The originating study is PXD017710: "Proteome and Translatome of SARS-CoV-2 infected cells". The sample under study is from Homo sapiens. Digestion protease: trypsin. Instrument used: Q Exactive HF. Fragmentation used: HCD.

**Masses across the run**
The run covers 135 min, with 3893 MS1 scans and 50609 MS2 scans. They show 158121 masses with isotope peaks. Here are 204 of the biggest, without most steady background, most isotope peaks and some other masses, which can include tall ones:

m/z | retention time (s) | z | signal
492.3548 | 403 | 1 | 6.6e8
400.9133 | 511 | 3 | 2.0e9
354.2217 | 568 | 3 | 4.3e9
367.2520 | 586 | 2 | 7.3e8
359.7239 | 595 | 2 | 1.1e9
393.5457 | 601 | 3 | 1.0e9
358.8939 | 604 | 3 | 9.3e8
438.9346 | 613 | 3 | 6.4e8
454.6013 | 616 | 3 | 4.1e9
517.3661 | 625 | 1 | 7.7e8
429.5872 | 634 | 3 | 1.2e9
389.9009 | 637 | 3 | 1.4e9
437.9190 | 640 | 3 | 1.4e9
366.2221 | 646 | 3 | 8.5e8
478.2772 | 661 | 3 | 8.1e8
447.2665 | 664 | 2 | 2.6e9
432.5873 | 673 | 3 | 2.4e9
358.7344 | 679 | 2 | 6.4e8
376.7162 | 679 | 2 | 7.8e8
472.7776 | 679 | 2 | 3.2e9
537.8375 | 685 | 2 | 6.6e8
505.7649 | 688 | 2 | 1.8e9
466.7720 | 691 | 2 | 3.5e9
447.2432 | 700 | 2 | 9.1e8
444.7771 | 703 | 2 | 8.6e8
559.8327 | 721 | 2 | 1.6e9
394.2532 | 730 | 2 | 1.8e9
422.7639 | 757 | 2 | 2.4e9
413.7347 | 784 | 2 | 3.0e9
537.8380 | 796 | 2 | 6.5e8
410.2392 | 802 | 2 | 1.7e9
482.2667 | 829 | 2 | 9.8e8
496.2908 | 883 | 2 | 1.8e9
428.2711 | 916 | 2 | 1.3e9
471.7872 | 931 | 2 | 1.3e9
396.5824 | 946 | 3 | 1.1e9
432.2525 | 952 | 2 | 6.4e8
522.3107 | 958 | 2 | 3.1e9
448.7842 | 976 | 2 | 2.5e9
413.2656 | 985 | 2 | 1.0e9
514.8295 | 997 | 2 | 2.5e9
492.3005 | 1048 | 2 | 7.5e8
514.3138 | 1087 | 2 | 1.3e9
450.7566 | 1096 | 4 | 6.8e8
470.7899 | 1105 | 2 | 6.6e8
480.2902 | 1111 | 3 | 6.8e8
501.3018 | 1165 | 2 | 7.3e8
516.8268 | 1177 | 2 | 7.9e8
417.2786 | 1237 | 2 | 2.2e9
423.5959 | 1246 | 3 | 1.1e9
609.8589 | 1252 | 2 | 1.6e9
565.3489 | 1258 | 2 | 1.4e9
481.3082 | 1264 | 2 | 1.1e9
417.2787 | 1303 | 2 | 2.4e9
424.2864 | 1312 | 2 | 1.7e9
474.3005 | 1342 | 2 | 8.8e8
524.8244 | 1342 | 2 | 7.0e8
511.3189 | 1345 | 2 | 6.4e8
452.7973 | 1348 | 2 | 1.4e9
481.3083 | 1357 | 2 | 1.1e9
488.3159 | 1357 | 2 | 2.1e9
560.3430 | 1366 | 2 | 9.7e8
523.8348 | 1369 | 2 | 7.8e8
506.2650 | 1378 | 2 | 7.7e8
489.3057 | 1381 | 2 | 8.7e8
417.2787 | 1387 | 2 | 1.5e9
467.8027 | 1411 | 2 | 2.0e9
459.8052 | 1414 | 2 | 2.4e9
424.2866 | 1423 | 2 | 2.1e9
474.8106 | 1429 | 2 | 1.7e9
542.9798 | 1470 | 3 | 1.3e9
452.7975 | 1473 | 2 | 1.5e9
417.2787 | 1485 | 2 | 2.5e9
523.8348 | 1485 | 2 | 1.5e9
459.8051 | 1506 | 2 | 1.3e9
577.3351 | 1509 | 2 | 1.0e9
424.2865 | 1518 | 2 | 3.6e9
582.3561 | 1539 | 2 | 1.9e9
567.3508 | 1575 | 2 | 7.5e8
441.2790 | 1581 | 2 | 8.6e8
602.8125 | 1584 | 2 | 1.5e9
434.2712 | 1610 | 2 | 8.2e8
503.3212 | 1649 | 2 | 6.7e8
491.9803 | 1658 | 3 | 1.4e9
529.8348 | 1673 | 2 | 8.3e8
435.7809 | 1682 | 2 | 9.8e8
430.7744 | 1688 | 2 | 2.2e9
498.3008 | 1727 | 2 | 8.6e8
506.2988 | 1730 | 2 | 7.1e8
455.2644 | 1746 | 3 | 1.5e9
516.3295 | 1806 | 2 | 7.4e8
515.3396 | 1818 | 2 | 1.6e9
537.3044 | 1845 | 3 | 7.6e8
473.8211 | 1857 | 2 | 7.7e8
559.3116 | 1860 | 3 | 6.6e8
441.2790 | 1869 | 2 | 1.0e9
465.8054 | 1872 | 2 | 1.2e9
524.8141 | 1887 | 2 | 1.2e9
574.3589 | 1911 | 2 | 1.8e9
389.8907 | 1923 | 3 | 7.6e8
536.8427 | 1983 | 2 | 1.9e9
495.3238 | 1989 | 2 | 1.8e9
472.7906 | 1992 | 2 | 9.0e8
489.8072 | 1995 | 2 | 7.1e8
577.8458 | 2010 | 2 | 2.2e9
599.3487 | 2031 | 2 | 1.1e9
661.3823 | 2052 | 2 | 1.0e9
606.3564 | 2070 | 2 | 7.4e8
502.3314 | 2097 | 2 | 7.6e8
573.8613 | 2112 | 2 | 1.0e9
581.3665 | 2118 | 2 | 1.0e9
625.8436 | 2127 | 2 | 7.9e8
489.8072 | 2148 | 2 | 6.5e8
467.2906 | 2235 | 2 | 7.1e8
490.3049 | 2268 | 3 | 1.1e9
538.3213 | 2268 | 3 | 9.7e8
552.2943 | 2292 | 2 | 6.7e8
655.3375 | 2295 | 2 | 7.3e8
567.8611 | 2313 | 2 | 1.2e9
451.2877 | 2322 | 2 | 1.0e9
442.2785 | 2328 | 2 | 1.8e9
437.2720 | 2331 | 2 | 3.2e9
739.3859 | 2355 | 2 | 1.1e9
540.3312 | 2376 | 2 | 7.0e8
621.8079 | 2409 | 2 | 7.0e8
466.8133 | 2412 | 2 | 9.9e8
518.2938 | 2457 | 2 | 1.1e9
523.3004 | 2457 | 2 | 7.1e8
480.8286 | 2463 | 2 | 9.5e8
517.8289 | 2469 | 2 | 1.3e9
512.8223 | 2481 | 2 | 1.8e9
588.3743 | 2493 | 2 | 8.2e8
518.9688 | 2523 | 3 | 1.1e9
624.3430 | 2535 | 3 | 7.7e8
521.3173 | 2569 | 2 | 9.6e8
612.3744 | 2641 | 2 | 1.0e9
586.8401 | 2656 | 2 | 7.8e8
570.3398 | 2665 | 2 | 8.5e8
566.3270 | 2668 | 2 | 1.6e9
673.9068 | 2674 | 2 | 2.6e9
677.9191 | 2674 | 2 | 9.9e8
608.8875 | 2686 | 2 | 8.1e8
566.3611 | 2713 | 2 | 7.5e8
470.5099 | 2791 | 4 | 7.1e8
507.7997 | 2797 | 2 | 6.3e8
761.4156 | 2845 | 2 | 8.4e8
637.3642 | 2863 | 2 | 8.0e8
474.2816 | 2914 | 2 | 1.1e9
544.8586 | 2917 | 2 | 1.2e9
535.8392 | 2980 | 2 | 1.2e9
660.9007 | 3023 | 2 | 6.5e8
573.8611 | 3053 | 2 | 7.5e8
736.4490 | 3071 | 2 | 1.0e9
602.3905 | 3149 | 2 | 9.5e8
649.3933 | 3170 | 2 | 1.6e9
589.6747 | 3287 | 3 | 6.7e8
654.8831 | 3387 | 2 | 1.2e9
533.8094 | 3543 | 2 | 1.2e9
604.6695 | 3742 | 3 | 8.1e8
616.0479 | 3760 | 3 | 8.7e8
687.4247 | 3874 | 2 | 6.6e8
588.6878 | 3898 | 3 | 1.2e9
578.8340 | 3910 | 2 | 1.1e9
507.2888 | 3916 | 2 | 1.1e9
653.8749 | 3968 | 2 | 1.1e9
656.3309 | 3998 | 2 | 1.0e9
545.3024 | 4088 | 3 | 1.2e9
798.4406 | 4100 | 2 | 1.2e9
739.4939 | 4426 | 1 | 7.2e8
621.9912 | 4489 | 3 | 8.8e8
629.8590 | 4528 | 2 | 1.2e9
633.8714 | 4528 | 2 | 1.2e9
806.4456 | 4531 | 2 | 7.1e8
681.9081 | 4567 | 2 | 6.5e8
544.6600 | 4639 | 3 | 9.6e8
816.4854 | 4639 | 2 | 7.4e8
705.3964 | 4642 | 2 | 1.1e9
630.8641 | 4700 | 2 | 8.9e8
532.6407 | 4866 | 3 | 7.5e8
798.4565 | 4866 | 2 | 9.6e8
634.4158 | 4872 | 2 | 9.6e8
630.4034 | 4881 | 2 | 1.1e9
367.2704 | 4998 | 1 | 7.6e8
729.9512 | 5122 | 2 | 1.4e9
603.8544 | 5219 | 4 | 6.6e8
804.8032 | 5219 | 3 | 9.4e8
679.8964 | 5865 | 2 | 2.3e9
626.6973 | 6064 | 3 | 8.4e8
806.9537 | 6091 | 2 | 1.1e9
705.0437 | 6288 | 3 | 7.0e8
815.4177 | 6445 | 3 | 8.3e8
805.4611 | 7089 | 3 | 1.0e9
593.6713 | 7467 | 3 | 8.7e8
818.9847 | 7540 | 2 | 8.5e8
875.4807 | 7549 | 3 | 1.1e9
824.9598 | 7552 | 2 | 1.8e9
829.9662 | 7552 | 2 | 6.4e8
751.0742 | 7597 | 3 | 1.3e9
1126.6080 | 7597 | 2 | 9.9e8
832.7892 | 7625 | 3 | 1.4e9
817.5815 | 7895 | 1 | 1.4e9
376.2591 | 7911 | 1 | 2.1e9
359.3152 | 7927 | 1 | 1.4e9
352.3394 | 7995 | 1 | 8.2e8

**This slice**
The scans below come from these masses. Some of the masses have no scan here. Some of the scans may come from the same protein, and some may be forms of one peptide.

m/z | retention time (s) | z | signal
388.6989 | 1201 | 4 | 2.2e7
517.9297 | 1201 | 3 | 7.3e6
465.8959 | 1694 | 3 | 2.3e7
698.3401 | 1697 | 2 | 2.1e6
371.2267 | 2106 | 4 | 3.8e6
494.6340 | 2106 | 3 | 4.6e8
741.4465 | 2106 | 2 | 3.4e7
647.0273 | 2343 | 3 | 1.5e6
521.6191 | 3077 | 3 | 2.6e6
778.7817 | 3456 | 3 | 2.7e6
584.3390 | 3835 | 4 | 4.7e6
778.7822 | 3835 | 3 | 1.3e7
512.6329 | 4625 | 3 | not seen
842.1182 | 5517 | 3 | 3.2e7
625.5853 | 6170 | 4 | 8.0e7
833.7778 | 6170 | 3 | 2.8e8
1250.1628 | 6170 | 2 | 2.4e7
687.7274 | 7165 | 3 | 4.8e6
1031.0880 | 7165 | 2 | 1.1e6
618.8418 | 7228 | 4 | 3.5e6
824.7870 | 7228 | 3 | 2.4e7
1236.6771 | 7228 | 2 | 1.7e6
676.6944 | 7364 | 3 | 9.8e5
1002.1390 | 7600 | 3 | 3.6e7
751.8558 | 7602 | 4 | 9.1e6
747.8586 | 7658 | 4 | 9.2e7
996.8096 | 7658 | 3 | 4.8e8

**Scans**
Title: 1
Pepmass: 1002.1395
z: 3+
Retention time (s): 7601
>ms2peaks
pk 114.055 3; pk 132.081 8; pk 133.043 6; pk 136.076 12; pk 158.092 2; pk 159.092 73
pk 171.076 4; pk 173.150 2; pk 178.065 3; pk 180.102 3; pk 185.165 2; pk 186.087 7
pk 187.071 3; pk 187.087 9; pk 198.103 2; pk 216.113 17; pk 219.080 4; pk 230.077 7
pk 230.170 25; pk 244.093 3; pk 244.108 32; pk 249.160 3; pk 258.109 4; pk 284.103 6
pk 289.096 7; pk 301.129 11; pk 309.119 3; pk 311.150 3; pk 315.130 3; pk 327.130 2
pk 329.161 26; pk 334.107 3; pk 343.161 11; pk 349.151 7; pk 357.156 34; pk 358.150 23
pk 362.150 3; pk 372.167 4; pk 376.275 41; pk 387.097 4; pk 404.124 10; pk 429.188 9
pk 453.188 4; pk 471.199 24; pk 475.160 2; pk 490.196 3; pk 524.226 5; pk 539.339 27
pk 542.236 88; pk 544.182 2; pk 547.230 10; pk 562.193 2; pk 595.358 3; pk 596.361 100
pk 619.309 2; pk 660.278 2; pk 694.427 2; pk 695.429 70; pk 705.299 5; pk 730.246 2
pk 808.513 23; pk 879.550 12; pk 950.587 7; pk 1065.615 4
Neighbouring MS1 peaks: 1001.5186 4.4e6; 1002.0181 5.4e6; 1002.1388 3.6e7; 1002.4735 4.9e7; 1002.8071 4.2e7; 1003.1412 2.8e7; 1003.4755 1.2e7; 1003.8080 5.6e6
Assignment: (+42.01)-AGWNAYIDNLM(+15.99)ADGTC(+57.02)QDAAIVGYK(+229.16)
Match confidence: 99%
Source protein: Profilin-1 (PFN1, P07737)
Fragment ions: y1 at 376.275, y2 at 539.339, y3 at 596.361, y4 at 695.429, y5 at 808.513, y6 at 879.550, y7 at 950.587, y8 at 1065.615, b1 at 114.055, b2 at 171.076, b3 at 357.156, b4 at 471.199, b5 at 542.236, b6 at 705.299, b4-H2O at 453.188, b5-H2O at 524.226, a3 at 329.161, int NA-CO at 158.092, int NA at 186.087, int AD at 187.071, int GW-CO at 216.113, int M(+15.99)A at 219.080, int DN at 230.077, int QD at 244.093, int GW at 244.108, int DAA at 258.109, int C(+57.02)Q at 289.096, int WN at 301.129, int QDA at 315.130, int M(+15.99)AD at 334.107, int IDN at 343.161, int NAY at 349.151, int GWN at 358.150, int WNA at 372.167, int C(+57.02)QD at 404.124, int GWNA at 429.188, int C(+57.02)QDA at 475.160, int DNLM(+15.99) at 490.196, C(cam) immonium at 133.043, Y immonium at 136.076, W immonium at 159.092, tag ion at 230.170

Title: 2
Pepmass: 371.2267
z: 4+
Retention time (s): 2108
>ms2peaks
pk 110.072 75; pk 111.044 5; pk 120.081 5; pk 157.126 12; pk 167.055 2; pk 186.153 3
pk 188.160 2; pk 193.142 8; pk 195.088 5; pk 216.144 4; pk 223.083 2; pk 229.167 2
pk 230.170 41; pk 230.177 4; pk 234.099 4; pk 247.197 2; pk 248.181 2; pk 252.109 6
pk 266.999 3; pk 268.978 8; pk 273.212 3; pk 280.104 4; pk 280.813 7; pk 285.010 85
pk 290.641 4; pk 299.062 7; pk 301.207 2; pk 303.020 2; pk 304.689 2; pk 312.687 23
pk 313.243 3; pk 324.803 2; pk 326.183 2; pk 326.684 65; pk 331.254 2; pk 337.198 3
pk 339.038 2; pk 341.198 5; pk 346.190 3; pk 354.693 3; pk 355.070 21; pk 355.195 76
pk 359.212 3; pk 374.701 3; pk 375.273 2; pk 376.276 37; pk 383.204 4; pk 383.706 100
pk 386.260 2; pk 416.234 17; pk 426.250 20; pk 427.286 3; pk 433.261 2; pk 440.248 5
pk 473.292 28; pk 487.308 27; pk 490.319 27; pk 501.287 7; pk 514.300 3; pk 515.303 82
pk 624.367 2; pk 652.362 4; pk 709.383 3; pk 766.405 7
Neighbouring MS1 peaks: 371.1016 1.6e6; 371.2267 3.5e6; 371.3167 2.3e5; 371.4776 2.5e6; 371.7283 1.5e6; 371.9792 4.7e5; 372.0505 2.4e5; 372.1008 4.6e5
Assignment: (+229.16)-EGVHGGLINK(+229.16)
Match confidence: 99%
Source protein: Profilin-1 (PFN1, P07737)
Fragment ions: y1 at 376.276, y2 at 490.319, b1 at 359.212, b2 at 416.234, b3 at 515.303, b4 at 652.362, b4^2 at 326.684, b5 at 709.383, b5^2 at 355.195, b6 at 766.405, b6^2 at 383.706, b7^2 at 440.248, y2-NH3 at 473.292, b5-H2O^2 at 346.190, b6-H2O^2 at 374.701, a3 at 487.308, a4 at 624.367, int HG at 195.088, int HGG at 252.109, H immonium at 110.072, tag ion at 230.170

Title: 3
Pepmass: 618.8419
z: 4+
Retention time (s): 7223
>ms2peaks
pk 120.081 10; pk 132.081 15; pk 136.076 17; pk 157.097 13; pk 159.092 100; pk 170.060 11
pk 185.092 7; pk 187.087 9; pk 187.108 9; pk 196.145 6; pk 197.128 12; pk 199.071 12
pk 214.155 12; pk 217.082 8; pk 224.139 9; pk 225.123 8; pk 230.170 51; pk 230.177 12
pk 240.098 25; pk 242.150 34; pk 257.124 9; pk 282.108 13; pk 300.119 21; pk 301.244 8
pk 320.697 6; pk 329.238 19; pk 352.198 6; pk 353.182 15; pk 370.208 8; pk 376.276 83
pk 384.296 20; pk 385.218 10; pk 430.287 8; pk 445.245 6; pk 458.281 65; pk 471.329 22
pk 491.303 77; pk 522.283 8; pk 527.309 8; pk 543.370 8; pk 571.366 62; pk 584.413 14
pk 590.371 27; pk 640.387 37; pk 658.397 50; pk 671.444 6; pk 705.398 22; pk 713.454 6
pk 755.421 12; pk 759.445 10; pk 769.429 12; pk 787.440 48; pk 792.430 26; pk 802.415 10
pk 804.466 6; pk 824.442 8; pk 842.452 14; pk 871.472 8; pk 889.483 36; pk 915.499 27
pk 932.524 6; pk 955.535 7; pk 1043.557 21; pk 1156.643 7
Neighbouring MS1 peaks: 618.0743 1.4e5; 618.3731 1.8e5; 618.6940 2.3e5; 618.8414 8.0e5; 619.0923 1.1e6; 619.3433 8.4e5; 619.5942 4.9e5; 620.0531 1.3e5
Assignment: (+229.16)-VELSEQQLQLWPSDVDK(+229.16)
Match confidence: 99%
Source protein: 2',3'-cyclic-nucleotide 3'-phosphodiesterase (CNP, P09543)
Fragment ions: y1 at 376.276, y2 at 491.303, y3 at 590.371, y4 at 705.398, y5 at 792.430, y6 at 889.483, y6^2 at 445.245, b1 at 329.238, b2 at 458.281, b3 at 571.366, b4 at 658.397, b5 at 787.440, b6 at 915.499, b7 at 1043.557, b8 at 1156.643, y6-H2O at 871.472, b4-H2O at 640.387, b5-H2O at 769.429, a1 at 301.244, a2 at 430.287, a3 at 543.370, a5 at 759.445, int PS-CO at 157.097, int PS at 185.092, int SE-H2O at 199.071, int QL-CO at 214.155, int SE at 217.082, int QL at 242.150, int QQ at 257.124, int PSD-H2O at 282.108, int PSD at 300.119, int QQL at 370.208, W immonium at 159.092, tag ion at 230.170

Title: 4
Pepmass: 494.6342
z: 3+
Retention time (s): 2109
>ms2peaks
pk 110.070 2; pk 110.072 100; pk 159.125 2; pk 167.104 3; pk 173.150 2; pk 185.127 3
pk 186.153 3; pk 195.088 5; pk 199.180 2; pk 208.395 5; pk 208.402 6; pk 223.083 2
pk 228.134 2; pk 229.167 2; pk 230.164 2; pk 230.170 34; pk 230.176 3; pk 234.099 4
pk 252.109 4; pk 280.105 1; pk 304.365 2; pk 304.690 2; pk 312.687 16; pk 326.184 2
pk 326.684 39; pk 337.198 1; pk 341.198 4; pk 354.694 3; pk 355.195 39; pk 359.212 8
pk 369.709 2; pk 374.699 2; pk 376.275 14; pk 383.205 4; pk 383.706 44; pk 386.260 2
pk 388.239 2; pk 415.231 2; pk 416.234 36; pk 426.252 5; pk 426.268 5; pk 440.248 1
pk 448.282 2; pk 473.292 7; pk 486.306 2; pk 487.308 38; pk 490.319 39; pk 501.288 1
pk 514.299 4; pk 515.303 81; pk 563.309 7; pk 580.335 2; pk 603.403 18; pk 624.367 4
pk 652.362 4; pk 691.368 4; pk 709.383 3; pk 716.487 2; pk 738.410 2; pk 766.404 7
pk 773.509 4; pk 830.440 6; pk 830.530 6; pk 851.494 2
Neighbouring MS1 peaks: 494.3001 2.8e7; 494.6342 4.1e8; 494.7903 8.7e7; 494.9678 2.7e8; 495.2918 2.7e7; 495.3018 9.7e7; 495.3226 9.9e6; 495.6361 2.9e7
Same neutral mass as scan 2, at another charge and at about the same time. Shared peaks include that scan's b4^2, b5, b5^2, b6, b6^2, b7^2, y1 and y2.
Assignment: (+229.16)-EGVHGGLINK(+229.16)
Match confidence: 99%
Source protein: Profilin-1 (PFN1, P07737)
Fragment ions: y1 at 376.275, y2 at 490.319, y3 at 603.403, y4 at 716.487, y5 at 773.509, y6 at 830.530, b1 at 359.212, b2 at 416.234, b3 at 515.303, b4 at 652.362, b4^2 at 326.684, b5 at 709.383, b5^2 at 355.195, b6 at 766.404, b6^2 at 383.706, b7^2 at 440.248, y2-NH3 at 473.292, b5-H2O at 691.368, b6-H2O^2 at 374.699, a2 at 388.239, a3 at 487.308, a4 at 624.367, a6 at 738.410, int HG at 195.088, int IN at 228.134, int HGG at 252.109, H immonium at 110.072, tag ion at 230.170

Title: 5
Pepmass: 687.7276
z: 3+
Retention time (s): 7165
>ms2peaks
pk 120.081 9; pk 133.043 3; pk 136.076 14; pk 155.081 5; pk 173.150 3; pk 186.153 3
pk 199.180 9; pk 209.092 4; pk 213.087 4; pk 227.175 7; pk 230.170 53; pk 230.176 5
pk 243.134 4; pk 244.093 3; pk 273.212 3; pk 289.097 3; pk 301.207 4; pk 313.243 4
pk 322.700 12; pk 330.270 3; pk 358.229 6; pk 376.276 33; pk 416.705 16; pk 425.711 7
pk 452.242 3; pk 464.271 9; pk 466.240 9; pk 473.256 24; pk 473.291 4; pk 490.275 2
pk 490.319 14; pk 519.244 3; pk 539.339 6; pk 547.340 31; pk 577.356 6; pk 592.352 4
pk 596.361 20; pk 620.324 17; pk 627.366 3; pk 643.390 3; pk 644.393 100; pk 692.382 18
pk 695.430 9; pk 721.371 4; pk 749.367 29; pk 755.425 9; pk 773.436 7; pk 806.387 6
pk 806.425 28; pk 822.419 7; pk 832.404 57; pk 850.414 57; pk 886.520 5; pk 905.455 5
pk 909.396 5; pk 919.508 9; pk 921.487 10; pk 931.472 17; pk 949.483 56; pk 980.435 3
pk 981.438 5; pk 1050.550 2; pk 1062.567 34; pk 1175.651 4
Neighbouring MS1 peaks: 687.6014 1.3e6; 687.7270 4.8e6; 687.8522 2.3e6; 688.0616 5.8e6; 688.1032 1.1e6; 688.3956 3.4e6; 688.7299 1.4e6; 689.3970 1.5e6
Assignment: (+229.16)-QDFETVLLLEPGNK(+229.16)
Match confidence: 99%
Source protein: RNA polymerase II-associated protein 3 (RPAP3, Q9H6T3)
Fragment ions: y1 at 376.276, y2 at 490.319, y3 at 547.340, y4 at 644.393, y4^2 at 322.700, y5 at 773.436, y6 at 886.520, b1 at 358.229, b2 at 473.256, b3 at 620.324, b4 at 749.367, b5 at 850.414, b6 at 949.483, b7 at 1062.567, b8 at 1175.651, y2-NH3 at 473.291, y4-NH3 at 627.366, y5-H2O at 755.425, b5-H2O at 832.404, b6-H2O at 931.472, a4 at 721.371, a5 at 822.419, a6 at 921.487, int PG at 155.081, int LL-CO at 199.180, int LL at 227.175, int LE at 243.134, F immonium at 120.081, tag ion at 230.170

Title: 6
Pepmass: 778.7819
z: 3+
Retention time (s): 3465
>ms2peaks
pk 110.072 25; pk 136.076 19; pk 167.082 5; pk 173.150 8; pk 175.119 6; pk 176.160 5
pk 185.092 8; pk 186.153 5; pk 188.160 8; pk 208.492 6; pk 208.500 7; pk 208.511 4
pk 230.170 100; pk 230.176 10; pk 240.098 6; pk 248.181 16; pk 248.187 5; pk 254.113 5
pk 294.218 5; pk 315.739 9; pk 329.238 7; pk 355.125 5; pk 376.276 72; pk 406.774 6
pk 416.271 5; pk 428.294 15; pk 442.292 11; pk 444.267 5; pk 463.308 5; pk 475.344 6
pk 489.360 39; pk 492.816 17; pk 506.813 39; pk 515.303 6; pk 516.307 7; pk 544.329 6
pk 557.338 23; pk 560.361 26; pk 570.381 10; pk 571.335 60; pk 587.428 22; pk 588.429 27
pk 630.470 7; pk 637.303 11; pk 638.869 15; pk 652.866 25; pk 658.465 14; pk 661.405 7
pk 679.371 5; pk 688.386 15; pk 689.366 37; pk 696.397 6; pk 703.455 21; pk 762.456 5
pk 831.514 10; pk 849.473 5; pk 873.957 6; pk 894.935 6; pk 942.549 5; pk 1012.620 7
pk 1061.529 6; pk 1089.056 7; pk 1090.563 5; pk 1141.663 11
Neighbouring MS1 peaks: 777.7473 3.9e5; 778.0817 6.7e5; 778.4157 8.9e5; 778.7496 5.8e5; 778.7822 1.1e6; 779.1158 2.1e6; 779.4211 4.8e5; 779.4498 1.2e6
Assignment: (+229.16)-K(+229.16)APGAEEYAQQDVLK(+229.16)
Match confidence: 99%
Source protein: 2',3'-cyclic-nucleotide 3'-phosphodiesterase (CNP, P09543)
Fragment ions: y1 at 376.276, y2 at 489.360, y3 at 588.429, y4 at 703.455, y5 at 831.514, b1 at 587.428, b1^2 at 294.218, b2 at 658.465, b4^2 at 406.774, b5^2 at 442.292, b6 at 1012.620, b6^2 at 506.813, b7 at 1141.663, b7^2 at 571.335, b8^2 at 652.866, b9^2 at 688.386, b12^2 at 873.957, y6-NH3 at 942.549, a2 at 630.470, Y immonium at 136.076, tag ion at 230.170

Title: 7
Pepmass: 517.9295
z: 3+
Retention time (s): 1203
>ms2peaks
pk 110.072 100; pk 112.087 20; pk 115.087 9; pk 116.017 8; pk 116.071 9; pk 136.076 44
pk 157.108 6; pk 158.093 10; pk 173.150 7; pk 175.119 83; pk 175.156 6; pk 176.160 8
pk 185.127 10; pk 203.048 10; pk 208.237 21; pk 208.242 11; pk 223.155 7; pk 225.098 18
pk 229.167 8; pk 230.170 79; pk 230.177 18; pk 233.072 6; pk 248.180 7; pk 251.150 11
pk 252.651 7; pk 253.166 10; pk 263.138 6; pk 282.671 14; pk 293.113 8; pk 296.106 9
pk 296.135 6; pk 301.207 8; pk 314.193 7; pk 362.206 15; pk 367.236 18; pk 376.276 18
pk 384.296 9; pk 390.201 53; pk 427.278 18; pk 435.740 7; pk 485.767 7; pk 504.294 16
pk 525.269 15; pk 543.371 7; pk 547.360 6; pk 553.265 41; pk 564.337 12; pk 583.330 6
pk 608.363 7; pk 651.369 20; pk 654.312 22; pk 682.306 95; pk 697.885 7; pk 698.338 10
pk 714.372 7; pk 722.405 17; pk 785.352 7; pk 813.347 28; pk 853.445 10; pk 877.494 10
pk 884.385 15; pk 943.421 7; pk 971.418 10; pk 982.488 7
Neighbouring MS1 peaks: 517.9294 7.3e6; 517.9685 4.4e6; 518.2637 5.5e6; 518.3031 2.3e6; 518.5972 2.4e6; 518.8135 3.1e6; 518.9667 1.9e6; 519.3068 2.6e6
Assignment: (+229.16)-C(+57.02)YEMASHLRR
Match confidence: 99%
Source protein: Profilin-1 (PFN1, P07737)
Fragment ions: y1 at 175.119, y7^2 at 435.740, b1 at 390.201, b2 at 553.265, b3 at 682.306, b4 at 813.347, b5 at 884.385, b6 at 971.418, y1-H2O at 157.108, y1-NH3 at 158.093, y2-NH3 at 314.193, y3-NH3 at 427.278, y4-NH3 at 564.337, y4-NH3^2 at 282.671, y5-NH3 at 651.369, y6-NH3 at 722.405, y7-NH3 at 853.445, y8-NH3 at 982.488, a1 at 362.206, a2 at 525.269, a3 at 654.312, a4 at 785.352, a6 at 943.421, int HL-CO at 223.155, int SH at 225.098, int HL at 251.150, int YE at 293.113, int ASH at 296.135, H immonium at 110.072, R-NH3 immonium at 112.087, Y immonium at 136.076, tag ion at 230.170

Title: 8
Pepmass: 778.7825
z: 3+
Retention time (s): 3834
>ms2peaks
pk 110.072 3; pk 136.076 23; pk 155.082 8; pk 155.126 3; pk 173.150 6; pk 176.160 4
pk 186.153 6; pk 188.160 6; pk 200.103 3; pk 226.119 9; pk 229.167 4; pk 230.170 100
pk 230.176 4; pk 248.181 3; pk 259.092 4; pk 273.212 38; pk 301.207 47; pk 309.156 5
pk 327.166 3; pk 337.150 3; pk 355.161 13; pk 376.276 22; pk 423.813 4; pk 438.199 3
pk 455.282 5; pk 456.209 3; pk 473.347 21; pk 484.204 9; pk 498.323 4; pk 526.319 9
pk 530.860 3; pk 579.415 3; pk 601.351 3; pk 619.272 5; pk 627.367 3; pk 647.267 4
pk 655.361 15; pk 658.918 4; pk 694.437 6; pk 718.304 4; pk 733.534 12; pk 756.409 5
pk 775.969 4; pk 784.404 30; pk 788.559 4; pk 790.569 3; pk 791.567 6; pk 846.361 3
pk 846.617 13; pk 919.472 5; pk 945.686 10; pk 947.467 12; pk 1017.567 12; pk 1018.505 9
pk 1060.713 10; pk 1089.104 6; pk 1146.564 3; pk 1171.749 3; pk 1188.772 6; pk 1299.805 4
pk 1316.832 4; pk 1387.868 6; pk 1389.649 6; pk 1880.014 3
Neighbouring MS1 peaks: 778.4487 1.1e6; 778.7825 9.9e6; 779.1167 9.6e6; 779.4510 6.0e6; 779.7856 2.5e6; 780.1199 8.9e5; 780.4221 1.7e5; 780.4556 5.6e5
Assignment: (+229.16)-APGAEEYAQQDVLK(+229.16)K(+229.16)
Match confidence: 99%
Source protein: 2',3'-cyclic-nucleotide 3'-phosphodiesterase (CNP, P09543)
Fragment ions: y1 at 376.276, y2 at 733.534, y3 at 846.617, y3^2 at 423.813, y4 at 945.686, y4^2 at 473.347, y5 at 1060.713, y5^2 at 530.860, y6 at 1188.772, y7 at 1316.832, y7^2 at 658.918, y8 at 1387.868, y8^2 at 694.437, y9^2 at 775.969, y14^2 at 1017.567, b1 at 301.207, b3 at 455.282, b4 at 526.319, b5 at 655.361, b6 at 784.404, b7 at 947.467, b8 at 1018.505, b9 at 1146.564, b11 at 1389.649, y6-NH3 at 1171.749, y7-NH3 at 1299.805, a1 at 273.212, a4 at 498.323, a5 at 627.367, a6 at 756.409, a7 at 919.472, int PG at 155.082, int AQ at 200.103, int PGA at 226.119, int EE at 259.092, int PGAE at 355.161, int PGAEE at 484.204, int PGAEEY at 647.267, Y immonium at 136.076, tag ion at 230.170

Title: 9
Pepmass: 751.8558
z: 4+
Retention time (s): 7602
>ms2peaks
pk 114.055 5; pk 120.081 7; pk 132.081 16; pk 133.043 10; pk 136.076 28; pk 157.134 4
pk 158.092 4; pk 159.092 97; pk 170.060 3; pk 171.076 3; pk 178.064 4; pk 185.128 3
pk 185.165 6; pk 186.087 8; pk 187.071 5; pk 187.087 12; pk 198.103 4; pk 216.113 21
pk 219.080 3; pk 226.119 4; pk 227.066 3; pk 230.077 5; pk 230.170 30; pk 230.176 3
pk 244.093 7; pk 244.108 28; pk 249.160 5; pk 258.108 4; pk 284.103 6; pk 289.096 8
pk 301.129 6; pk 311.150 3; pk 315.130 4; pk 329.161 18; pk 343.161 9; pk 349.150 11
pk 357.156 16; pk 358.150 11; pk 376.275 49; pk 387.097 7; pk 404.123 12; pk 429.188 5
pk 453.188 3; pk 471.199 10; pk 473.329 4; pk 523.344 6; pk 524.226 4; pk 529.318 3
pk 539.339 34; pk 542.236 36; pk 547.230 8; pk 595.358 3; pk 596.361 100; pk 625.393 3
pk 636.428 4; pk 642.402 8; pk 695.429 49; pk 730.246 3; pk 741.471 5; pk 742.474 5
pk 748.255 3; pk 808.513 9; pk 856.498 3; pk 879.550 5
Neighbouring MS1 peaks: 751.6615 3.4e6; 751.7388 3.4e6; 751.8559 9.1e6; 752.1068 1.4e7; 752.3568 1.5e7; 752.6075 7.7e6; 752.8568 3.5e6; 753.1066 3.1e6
The same neutral mass as scan 1, in a different charge state and at about the same time. Recurring here: scan 1's b4, b5, y1, y2, y3, y4, y5 and y6.
Assignment: (+42.01)-AGWNAYIDNLM(+15.99)ADGTC(+57.02)QDAAIVGYK(+229.16)
Match confidence: 90%
Source protein: Profilin-1 (PFN1, P07737)
Fragment ions: y1 at 376.275, y2 at 539.339, y3 at 596.361, y4 at 695.429, y5 at 808.513, y6 at 879.550, b1 at 114.055, b2 at 171.076, b3 at 357.156, b4 at 471.199, b5 at 542.236, b4-H2O at 453.188, b5-H2O at 524.226, a3 at 329.161, int AI-CO at 157.134, int NA-CO at 158.092, int AI at 185.128, int NA at 186.087, int AD at 187.071, int GW-CO at 216.113, int M(+15.99)A at 219.080, int DN at 230.077, int QD at 244.093, int GW at 244.108, int DAA at 258.108, int C(+57.02)Q at 289.096, int WN at 301.129, int QDA at 315.130, int IDN at 343.161, int NAY at 349.150, int GWN at 358.150, int C(+57.02)QD at 404.123, int GWNA at 429.188, C(cam) immonium at 133.043, Y immonium at 136.076, W immonium at 159.092, tag ion at 230.170

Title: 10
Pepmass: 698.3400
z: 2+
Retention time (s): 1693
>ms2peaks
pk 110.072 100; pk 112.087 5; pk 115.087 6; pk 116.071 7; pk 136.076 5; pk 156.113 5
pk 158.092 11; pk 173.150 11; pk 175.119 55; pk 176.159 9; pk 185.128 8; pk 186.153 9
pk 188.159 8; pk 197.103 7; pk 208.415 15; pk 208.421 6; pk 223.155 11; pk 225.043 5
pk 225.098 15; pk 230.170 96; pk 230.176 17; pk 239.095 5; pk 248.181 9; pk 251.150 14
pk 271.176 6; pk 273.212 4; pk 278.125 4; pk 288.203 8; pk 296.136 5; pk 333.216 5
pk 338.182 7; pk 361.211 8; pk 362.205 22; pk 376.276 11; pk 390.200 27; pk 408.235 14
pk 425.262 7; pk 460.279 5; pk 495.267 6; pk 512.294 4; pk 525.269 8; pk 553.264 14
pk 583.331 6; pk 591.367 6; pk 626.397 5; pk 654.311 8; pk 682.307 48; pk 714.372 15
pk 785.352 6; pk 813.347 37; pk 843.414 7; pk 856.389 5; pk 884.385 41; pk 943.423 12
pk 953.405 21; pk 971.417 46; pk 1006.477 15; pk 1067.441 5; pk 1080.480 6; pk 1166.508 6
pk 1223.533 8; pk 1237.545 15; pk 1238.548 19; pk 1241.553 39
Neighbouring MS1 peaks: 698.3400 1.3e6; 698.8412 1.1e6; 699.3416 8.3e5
Relative to scan 7, the neutral mass is about 156.10 Da lighter. Recurring here: that scan's b1, b2, b3, b4, b5, b6 and y1.
Assignment: (+229.16)-C(+57.02)YEMASHLR
Match confidence: 99%
Source protein: Profilin-1 (PFN1, P07737)
Fragment ions: y1 at 175.119, y2 at 288.203, y3 at 425.262, y4 at 512.294, y5 at 583.331, y6 at 714.372, y7 at 843.414, y8 at 1006.477, b1 at 390.200, b2 at 553.264, b3 at 682.307, b4 at 813.347, b5 at 884.385, b6 at 971.417, y1-NH3 at 158.092, y2-NH3 at 271.176, y3-NH3 at 408.235, y4-NH3 at 495.267, b6-H2O at 953.405, a1 at 362.205, a2 at 525.269, a3 at 654.311, a4 at 785.352, a5 at 856.389, a6 at 943.423, int SH-CO at 197.103, int HL-CO at 223.155, int SH at 225.098, int HL at 251.150, int ASH-H2O at 278.125, int ASH at 296.136, int SHL at 338.182, H immonium at 110.072, R-NH3 immonium at 112.087, Y immonium at 136.076, tag ion at 230.170

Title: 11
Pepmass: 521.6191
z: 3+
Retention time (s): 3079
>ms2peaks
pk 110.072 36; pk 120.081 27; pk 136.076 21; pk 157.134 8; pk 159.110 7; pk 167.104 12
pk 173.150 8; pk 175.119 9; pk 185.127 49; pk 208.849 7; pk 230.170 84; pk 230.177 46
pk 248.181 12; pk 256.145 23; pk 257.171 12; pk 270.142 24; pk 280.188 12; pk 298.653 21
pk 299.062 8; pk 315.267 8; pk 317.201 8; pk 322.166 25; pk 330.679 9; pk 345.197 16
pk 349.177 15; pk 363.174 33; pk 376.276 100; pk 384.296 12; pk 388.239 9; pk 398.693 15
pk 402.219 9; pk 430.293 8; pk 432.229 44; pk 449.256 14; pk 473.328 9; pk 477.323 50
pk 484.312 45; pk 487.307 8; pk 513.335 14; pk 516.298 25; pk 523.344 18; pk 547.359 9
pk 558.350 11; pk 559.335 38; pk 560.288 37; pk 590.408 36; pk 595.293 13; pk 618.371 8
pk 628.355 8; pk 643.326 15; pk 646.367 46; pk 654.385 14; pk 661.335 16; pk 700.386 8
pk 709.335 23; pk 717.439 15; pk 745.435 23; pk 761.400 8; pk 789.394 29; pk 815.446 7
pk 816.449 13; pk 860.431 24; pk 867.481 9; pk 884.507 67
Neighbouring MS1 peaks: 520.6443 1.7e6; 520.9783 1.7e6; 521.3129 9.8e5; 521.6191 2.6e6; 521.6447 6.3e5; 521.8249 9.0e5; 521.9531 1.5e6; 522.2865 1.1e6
Assignment: (+229.16)-DGHGEAIMFK(+229.16)
Match confidence: 99%
Source protein: Protein-arginine deiminase type-2 (PADI2, Q9Y2J8)
Fragment ions: y1 at 376.276, y2 at 523.344, y3 at 654.385, b1 at 345.197, b2 at 402.219, b3^2 at 270.142, b4^2 at 298.653, b5^2 at 363.174, b6^2 at 398.693, a1 at 317.201, H immonium at 110.072, F immonium at 120.081, tag ion at 230.170

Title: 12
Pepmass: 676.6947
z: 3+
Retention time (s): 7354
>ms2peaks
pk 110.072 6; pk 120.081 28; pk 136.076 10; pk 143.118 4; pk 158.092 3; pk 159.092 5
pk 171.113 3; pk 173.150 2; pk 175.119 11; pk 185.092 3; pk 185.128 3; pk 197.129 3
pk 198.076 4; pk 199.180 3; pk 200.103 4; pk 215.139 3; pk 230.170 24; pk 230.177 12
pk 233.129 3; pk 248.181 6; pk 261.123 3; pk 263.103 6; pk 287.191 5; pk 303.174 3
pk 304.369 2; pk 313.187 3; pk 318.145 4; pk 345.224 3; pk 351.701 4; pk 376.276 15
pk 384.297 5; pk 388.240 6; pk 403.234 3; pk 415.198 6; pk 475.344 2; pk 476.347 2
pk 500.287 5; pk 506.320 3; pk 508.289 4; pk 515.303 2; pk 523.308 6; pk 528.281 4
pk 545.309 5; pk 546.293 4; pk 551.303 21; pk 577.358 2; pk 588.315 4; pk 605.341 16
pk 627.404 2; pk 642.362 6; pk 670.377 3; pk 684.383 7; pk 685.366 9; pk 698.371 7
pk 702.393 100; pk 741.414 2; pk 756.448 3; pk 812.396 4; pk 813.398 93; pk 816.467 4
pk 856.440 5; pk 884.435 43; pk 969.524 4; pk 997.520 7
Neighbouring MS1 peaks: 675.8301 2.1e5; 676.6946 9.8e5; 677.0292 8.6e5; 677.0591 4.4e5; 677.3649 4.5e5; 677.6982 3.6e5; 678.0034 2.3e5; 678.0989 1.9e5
Assignment: (+229.16)-GTYFDAIITDPPYGIR
Match confidence: 99%
Source protein: tRNA (guanine(10)-N(2))-methyltransferase TRMT11 (TRMT11, Q7Z4G4)
Fragment ions: y1 at 175.119, y3 at 345.224, y4 at 508.289, y5 at 605.341, y5^2 at 303.174, y6 at 702.393, y6^2 at 351.701, b1 at 287.191, b2 at 388.240, b3 at 551.303, b4 at 698.371, b5 at 813.398, b6 at 884.435, b7 at 997.520, y1-NH3 at 158.092, y5-NH3 at 588.315, y6-NH3 at 685.366, a3 at 523.308, a4 at 670.377, a6 at 856.440, a7 at 969.524, int GI-CO at 143.118, int GI at 171.113, int AI at 185.128, int IT-H2O at 197.129, int IT at 215.139, int PY-CO at 233.129, int PY at 261.123, int FD at 263.103, int PYG at 318.145, int PPYG at 415.198, int PPYGI at 528.281, F immonium at 120.081, Y immonium at 136.076, tag ion at 230.170

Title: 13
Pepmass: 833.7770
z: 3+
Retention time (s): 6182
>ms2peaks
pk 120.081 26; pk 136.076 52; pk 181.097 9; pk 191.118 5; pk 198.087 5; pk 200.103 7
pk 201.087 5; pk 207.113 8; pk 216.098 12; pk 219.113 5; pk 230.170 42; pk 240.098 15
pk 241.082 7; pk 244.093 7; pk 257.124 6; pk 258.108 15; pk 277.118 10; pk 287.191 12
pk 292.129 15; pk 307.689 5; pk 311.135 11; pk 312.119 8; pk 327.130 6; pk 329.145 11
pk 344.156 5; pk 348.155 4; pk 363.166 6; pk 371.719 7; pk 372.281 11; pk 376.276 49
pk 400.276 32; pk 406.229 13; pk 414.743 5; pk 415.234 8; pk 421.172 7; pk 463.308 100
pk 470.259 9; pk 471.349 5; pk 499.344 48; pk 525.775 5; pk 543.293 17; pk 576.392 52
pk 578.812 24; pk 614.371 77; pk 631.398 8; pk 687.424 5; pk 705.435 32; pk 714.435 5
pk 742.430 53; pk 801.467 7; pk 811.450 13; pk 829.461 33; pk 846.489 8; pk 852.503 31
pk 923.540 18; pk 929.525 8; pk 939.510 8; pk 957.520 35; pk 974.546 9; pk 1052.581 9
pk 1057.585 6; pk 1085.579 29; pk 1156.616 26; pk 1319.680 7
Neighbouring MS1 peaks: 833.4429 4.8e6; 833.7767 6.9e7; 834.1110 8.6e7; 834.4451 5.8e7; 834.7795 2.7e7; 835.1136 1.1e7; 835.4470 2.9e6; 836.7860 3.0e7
Assignment: (+229.16)-GIVDQSQQAYQEAFEISK(+229.16)
Match confidence: 99%
Source protein: 14-3-3 protein zeta/delta (YWHAZ, P63104)
Fragment ions: y1 at 376.276, y2 at 463.308, y3 at 576.392, y4 at 705.435, y5 at 852.503, y6 at 923.540, y7 at 1052.581, b1 at 287.191, b2 at 400.276, b3 at 499.344, b4 at 614.371, b5 at 742.430, b6 at 829.461, b7 at 957.520, b8 at 1085.579, b9 at 1156.616, b10 at 1319.680, y4-H2O at 687.424, b6-H2O at 811.450, b7-H2O at 939.510, a2 at 372.281, a3 at 471.349, a5 at 714.435, a6 at 801.467, a7 at 929.525, a8 at 1057.585, int AF-CO at 191.118, int QS-H2O at 198.087, int QA at 200.103, int EA at 201.087, int QS at 216.098, int AF at 219.113, int QE-H2O at 240.098, int DQ at 244.093, int QQ at 257.124, int QE at 258.108, int FE at 277.118, int YQ at 292.129, int QEA-H2O at 311.135, int QEA at 329.145, int QSQ at 344.156, int EAF at 348.155, int QAY at 363.166, int YQE at 421.172, F immonium at 120.081, Y immonium at 136.076, tag ion at 230.170

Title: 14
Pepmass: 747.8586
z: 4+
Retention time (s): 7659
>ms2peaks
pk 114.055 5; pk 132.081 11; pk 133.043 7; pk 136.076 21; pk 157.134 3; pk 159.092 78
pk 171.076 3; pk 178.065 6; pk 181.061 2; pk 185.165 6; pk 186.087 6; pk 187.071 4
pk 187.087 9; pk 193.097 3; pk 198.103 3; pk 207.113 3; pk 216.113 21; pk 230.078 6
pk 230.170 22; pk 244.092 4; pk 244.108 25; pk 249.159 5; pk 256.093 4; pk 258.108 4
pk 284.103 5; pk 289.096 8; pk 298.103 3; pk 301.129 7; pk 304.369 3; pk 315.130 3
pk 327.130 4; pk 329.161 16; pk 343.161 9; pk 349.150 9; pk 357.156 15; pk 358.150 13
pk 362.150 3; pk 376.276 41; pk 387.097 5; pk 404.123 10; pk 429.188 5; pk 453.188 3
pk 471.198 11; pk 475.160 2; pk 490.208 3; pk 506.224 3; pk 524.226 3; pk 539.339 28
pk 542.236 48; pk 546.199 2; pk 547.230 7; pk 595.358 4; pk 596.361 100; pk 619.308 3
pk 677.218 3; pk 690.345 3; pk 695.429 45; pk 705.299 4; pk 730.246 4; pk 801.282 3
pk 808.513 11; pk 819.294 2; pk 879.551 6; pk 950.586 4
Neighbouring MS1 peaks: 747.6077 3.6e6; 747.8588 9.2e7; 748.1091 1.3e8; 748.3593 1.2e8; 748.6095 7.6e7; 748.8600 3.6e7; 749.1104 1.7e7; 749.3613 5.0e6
Relative to scan 9, this peptide measures about 15.99 Da lighter. Recurring here: that scan's b4, b5, y1, y2, y3, y4, y5 and y6.
Assignment: (+42.01)-AGWNAYIDNLMADGTC(+57.02)QDAAIVGYK(+229.16)
Match confidence: 99%
Source protein: Profilin-1 (PFN1, P07737)
Fragment ions: y1 at 376.276, y2 at 539.339, y3 at 596.361, y4 at 695.429, y5 at 808.513, y6 at 879.551, y7 at 950.586, b1 at 114.055, b2 at 171.076, b3 at 357.156, b4 at 471.198, b5 at 542.236, b6 at 705.299, b4-H2O at 453.188, b5-H2O at 524.226, a3 at 329.161, int NA at 186.087, int AD at 187.071, int GW-CO at 216.113, int DN at 230.078, int QD at 244.092, int GW at 244.108, int DAA at 258.108, int C(+57.02)Q at 289.096, int WN at 301.129, int QDA at 315.130, int IDN at 343.161, int NAY at 349.150, int GWN at 358.150, int C(+57.02)QD at 404.123, int GWNA at 429.188, int C(+57.02)QDA at 475.160, int YIDN at 506.224, C(cam) immonium at 133.043, Y immonium at 136.076, W immonium at 159.092, tag ion at 230.170

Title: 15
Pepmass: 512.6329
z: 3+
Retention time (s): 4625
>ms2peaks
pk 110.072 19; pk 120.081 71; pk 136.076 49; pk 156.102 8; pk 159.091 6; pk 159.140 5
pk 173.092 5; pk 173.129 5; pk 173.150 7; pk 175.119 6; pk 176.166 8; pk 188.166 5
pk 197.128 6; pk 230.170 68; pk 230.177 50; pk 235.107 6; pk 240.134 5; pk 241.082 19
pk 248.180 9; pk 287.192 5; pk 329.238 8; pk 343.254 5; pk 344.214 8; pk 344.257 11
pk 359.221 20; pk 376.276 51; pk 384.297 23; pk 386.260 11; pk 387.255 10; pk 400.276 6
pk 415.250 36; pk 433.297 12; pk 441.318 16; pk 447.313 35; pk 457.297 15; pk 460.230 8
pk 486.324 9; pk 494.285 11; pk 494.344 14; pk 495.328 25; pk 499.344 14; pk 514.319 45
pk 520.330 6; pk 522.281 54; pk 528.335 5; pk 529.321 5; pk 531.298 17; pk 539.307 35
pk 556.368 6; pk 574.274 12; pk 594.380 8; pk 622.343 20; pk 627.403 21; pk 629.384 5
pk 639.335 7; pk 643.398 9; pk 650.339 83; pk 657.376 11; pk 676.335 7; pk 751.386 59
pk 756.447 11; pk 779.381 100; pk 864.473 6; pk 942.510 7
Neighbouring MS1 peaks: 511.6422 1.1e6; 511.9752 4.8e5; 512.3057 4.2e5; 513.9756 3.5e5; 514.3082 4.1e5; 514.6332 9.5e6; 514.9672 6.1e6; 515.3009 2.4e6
Assignment: (+229.16)-NAVLEADFAK(+229.16)
Match confidence: 99%
Source protein: Proteasome subunit beta type-7 (PSMB7, Q99436)
Fragment ions: y1 at 376.276, y2 at 447.313, y3 at 594.380, b1 at 344.214, b2 at 415.250, b3 at 514.319, b4 at 627.403, b5 at 756.447, b7 at 942.510, a2 at 387.255, a3 at 486.324, F immonium at 120.081, tag ion at 230.170

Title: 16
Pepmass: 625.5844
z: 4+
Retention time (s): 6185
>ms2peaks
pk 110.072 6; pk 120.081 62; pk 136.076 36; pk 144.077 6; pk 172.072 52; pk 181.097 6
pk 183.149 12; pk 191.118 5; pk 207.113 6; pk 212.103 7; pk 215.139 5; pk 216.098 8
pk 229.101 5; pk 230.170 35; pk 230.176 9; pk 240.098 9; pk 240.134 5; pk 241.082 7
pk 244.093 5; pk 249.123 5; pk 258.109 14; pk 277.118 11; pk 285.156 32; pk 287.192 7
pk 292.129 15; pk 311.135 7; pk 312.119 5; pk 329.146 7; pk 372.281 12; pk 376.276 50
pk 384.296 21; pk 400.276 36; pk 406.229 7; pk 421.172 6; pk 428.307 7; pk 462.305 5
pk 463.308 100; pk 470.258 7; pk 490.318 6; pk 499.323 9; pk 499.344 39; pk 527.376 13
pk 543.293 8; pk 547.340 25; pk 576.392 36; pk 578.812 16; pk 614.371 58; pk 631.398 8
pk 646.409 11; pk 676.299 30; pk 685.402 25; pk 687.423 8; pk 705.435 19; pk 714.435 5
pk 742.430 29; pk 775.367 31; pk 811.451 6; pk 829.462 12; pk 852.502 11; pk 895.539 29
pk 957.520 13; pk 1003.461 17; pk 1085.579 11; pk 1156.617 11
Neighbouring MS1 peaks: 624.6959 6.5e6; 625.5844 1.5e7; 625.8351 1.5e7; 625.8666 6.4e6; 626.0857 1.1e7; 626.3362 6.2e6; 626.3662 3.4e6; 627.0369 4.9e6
Same neutral mass as scan 13, at another charge and at about the same time. Recurring here: that scan's b7, b8, b9, y1, y2, y3, y4 and y5.
Assignment: (+229.16)-GIVDQSQQAYQEAFEISK(+229.16)
Match confidence: 99%
Source protein: 14-3-3 protein zeta/delta (YWHAZ, P63104)
Fragment ions: y1 at 376.276, y2 at 463.308, y3 at 576.392, y4 at 705.435, y5 at 852.502, b1 at 287.192, b2 at 400.276, b3 at 499.344, b4 at 614.371, b5 at 742.430, b6 at 829.462, b7 at 957.520, b8 at 1085.579, b9 at 1156.617, y4-H2O at 687.423, b6-H2O at 811.451, a2 at 372.281, a5 at 714.435, int QS at 216.098, int QE-H2O at 240.098, int DQ at 244.093, int FE-CO at 249.123, int QE at 258.109, int FE at 277.118, int YQ at 292.129, int QEA-H2O at 311.135, int QEA at 329.146, int YQE at 421.172, F immonium at 120.081, Y immonium at 136.076, tag ion at 230.170

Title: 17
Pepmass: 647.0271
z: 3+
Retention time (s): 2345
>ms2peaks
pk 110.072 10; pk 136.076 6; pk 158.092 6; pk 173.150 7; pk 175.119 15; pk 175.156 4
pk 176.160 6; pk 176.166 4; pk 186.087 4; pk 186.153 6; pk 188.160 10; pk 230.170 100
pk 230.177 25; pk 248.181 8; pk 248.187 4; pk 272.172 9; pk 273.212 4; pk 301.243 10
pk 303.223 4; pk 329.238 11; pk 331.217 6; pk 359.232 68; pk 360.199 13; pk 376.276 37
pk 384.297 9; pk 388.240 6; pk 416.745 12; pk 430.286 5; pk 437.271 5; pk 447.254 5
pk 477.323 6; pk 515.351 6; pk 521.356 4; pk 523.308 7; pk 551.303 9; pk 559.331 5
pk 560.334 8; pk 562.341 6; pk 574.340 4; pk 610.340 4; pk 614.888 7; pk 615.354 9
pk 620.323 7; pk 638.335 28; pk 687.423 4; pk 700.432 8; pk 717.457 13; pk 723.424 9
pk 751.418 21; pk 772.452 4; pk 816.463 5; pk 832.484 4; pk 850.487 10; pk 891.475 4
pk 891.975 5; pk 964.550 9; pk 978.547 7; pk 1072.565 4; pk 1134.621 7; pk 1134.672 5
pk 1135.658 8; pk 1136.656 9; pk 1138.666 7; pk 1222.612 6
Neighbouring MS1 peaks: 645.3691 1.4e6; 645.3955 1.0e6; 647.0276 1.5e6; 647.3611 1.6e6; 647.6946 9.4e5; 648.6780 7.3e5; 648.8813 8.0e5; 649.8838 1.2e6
Assignment: (+229.16)-TGYSLVQEN(+0.98)GQRK(+229.16)
Match confidence: 99%
Source protein: APOBEC1 complementation factor (A1CF, Q9NQ94)
Fragment ions: y1 at 376.276, y4 at 717.457, y4^2 at 359.232, y5 at 832.484, y5^2 at 416.745, b1 at 331.217, b2 at 388.240, b3 at 551.303, b4 at 638.335, b5 at 751.418, b6 at 850.487, b7 at 978.547, b9 at 1222.612, y2-NH3 at 515.351, y4-NH3 at 700.432, y7-NH3 at 1072.565, b4-H2O at 620.323, a1 at 303.223, a3 at 523.308, a4 at 610.340, a5 at 723.424, Y immonium at 136.076, tag ion at 230.170

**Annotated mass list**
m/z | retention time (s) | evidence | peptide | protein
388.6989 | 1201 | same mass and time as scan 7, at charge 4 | (+229.16)-C(+57.02)YEMASHLRR | PFN1
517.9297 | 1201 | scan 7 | (+229.16)-C(+57.02)YEMASHLRR | PFN1
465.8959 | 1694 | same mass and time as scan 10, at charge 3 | (+229.16)-C(+57.02)YEMASHLR | PFN1
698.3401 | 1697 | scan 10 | (+229.16)-C(+57.02)YEMASHLR | PFN1
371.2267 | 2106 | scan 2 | (+229.16)-EGVHGGLINK(+229.16) | PFN1
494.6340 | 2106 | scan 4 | (+229.16)-EGVHGGLINK(+229.16) | PFN1
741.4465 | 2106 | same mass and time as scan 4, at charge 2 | (+229.16)-EGVHGGLINK(+229.16) | PFN1
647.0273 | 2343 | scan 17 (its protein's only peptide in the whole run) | (+229.16)-TGYSLVQEN(+0.98)GQRK(+229.16) | A1CF (rests on one peptide)
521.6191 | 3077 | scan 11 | (+229.16)-DGHGEAIMFK(+229.16) | PADI2
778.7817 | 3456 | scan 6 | (+229.16)-K(+229.16)APGAEEYAQQDVLK(+229.16) | CNP
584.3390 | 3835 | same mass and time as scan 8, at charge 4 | (+229.16)-APGAEEYAQQDVLK(+229.16)K(+229.16) | CNP
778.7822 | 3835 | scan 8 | (+229.16)-APGAEEYAQQDVLK(+229.16)K(+229.16) | CNP
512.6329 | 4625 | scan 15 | (+229.16)-NAVLEADFAK(+229.16) | PSMB7
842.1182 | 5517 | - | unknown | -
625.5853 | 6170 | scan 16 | (+229.16)-GIVDQSQQAYQEAFEISK(+229.16) | YWHAZ
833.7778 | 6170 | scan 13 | (+229.16)-GIVDQSQQAYQEAFEISK(+229.16) | YWHAZ
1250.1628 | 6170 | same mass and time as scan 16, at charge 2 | (+229.16)-GIVDQSQQAYQEAFEISK(+229.16) | YWHAZ
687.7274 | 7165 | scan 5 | (+229.16)-QDFETVLLLEPGNK(+229.16) | RPAP3
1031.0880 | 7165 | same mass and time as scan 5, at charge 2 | (+229.16)-QDFETVLLLEPGNK(+229.16) | RPAP3
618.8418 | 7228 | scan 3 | (+229.16)-VELSEQQLQLWPSDVDK(+229.16) | CNP
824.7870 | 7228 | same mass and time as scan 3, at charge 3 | (+229.16)-VELSEQQLQLWPSDVDK(+229.16) | CNP
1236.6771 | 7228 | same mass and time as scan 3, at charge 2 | (+229.16)-VELSEQQLQLWPSDVDK(+229.16) | CNP
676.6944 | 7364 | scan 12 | (+229.16)-GTYFDAIITDPPYGIR | TRMT11
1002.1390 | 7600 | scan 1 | (+42.01)-AGWNAYIDNLM(+15.99)ADGTC(+57.02)QDAAIVGYK(+229.16) | PFN1
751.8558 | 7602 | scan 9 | (+42.01)-AGWNAYIDNLM(+15.99)ADGTC(+57.02)QDAAIVGYK(+229.16) | PFN1
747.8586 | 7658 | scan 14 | (+42.01)-AGWNAYIDNLMADGTC(+57.02)QDAAIVGYK(+229.16) | PFN1
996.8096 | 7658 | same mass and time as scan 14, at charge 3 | (+42.01)-AGWNAYIDNLMADGTC(+57.02)QDAAIVGYK(+229.16) | PFN1

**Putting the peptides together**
- Scans 1, 2, 4, 7, 9, 10 and 14: 4 peptides of Profilin-1 (PFN1, P07737). These scans cover residues 2-26, 117-126 and 128-137 of its 140 residues.
- Scans 3, 6 and 8: 3 peptides of 2',3'-cyclic-nucleotide 3'-phosphodiesterase (CNP, P09543). These scans cover residues 261-276 and 300-316 of its 421 residues.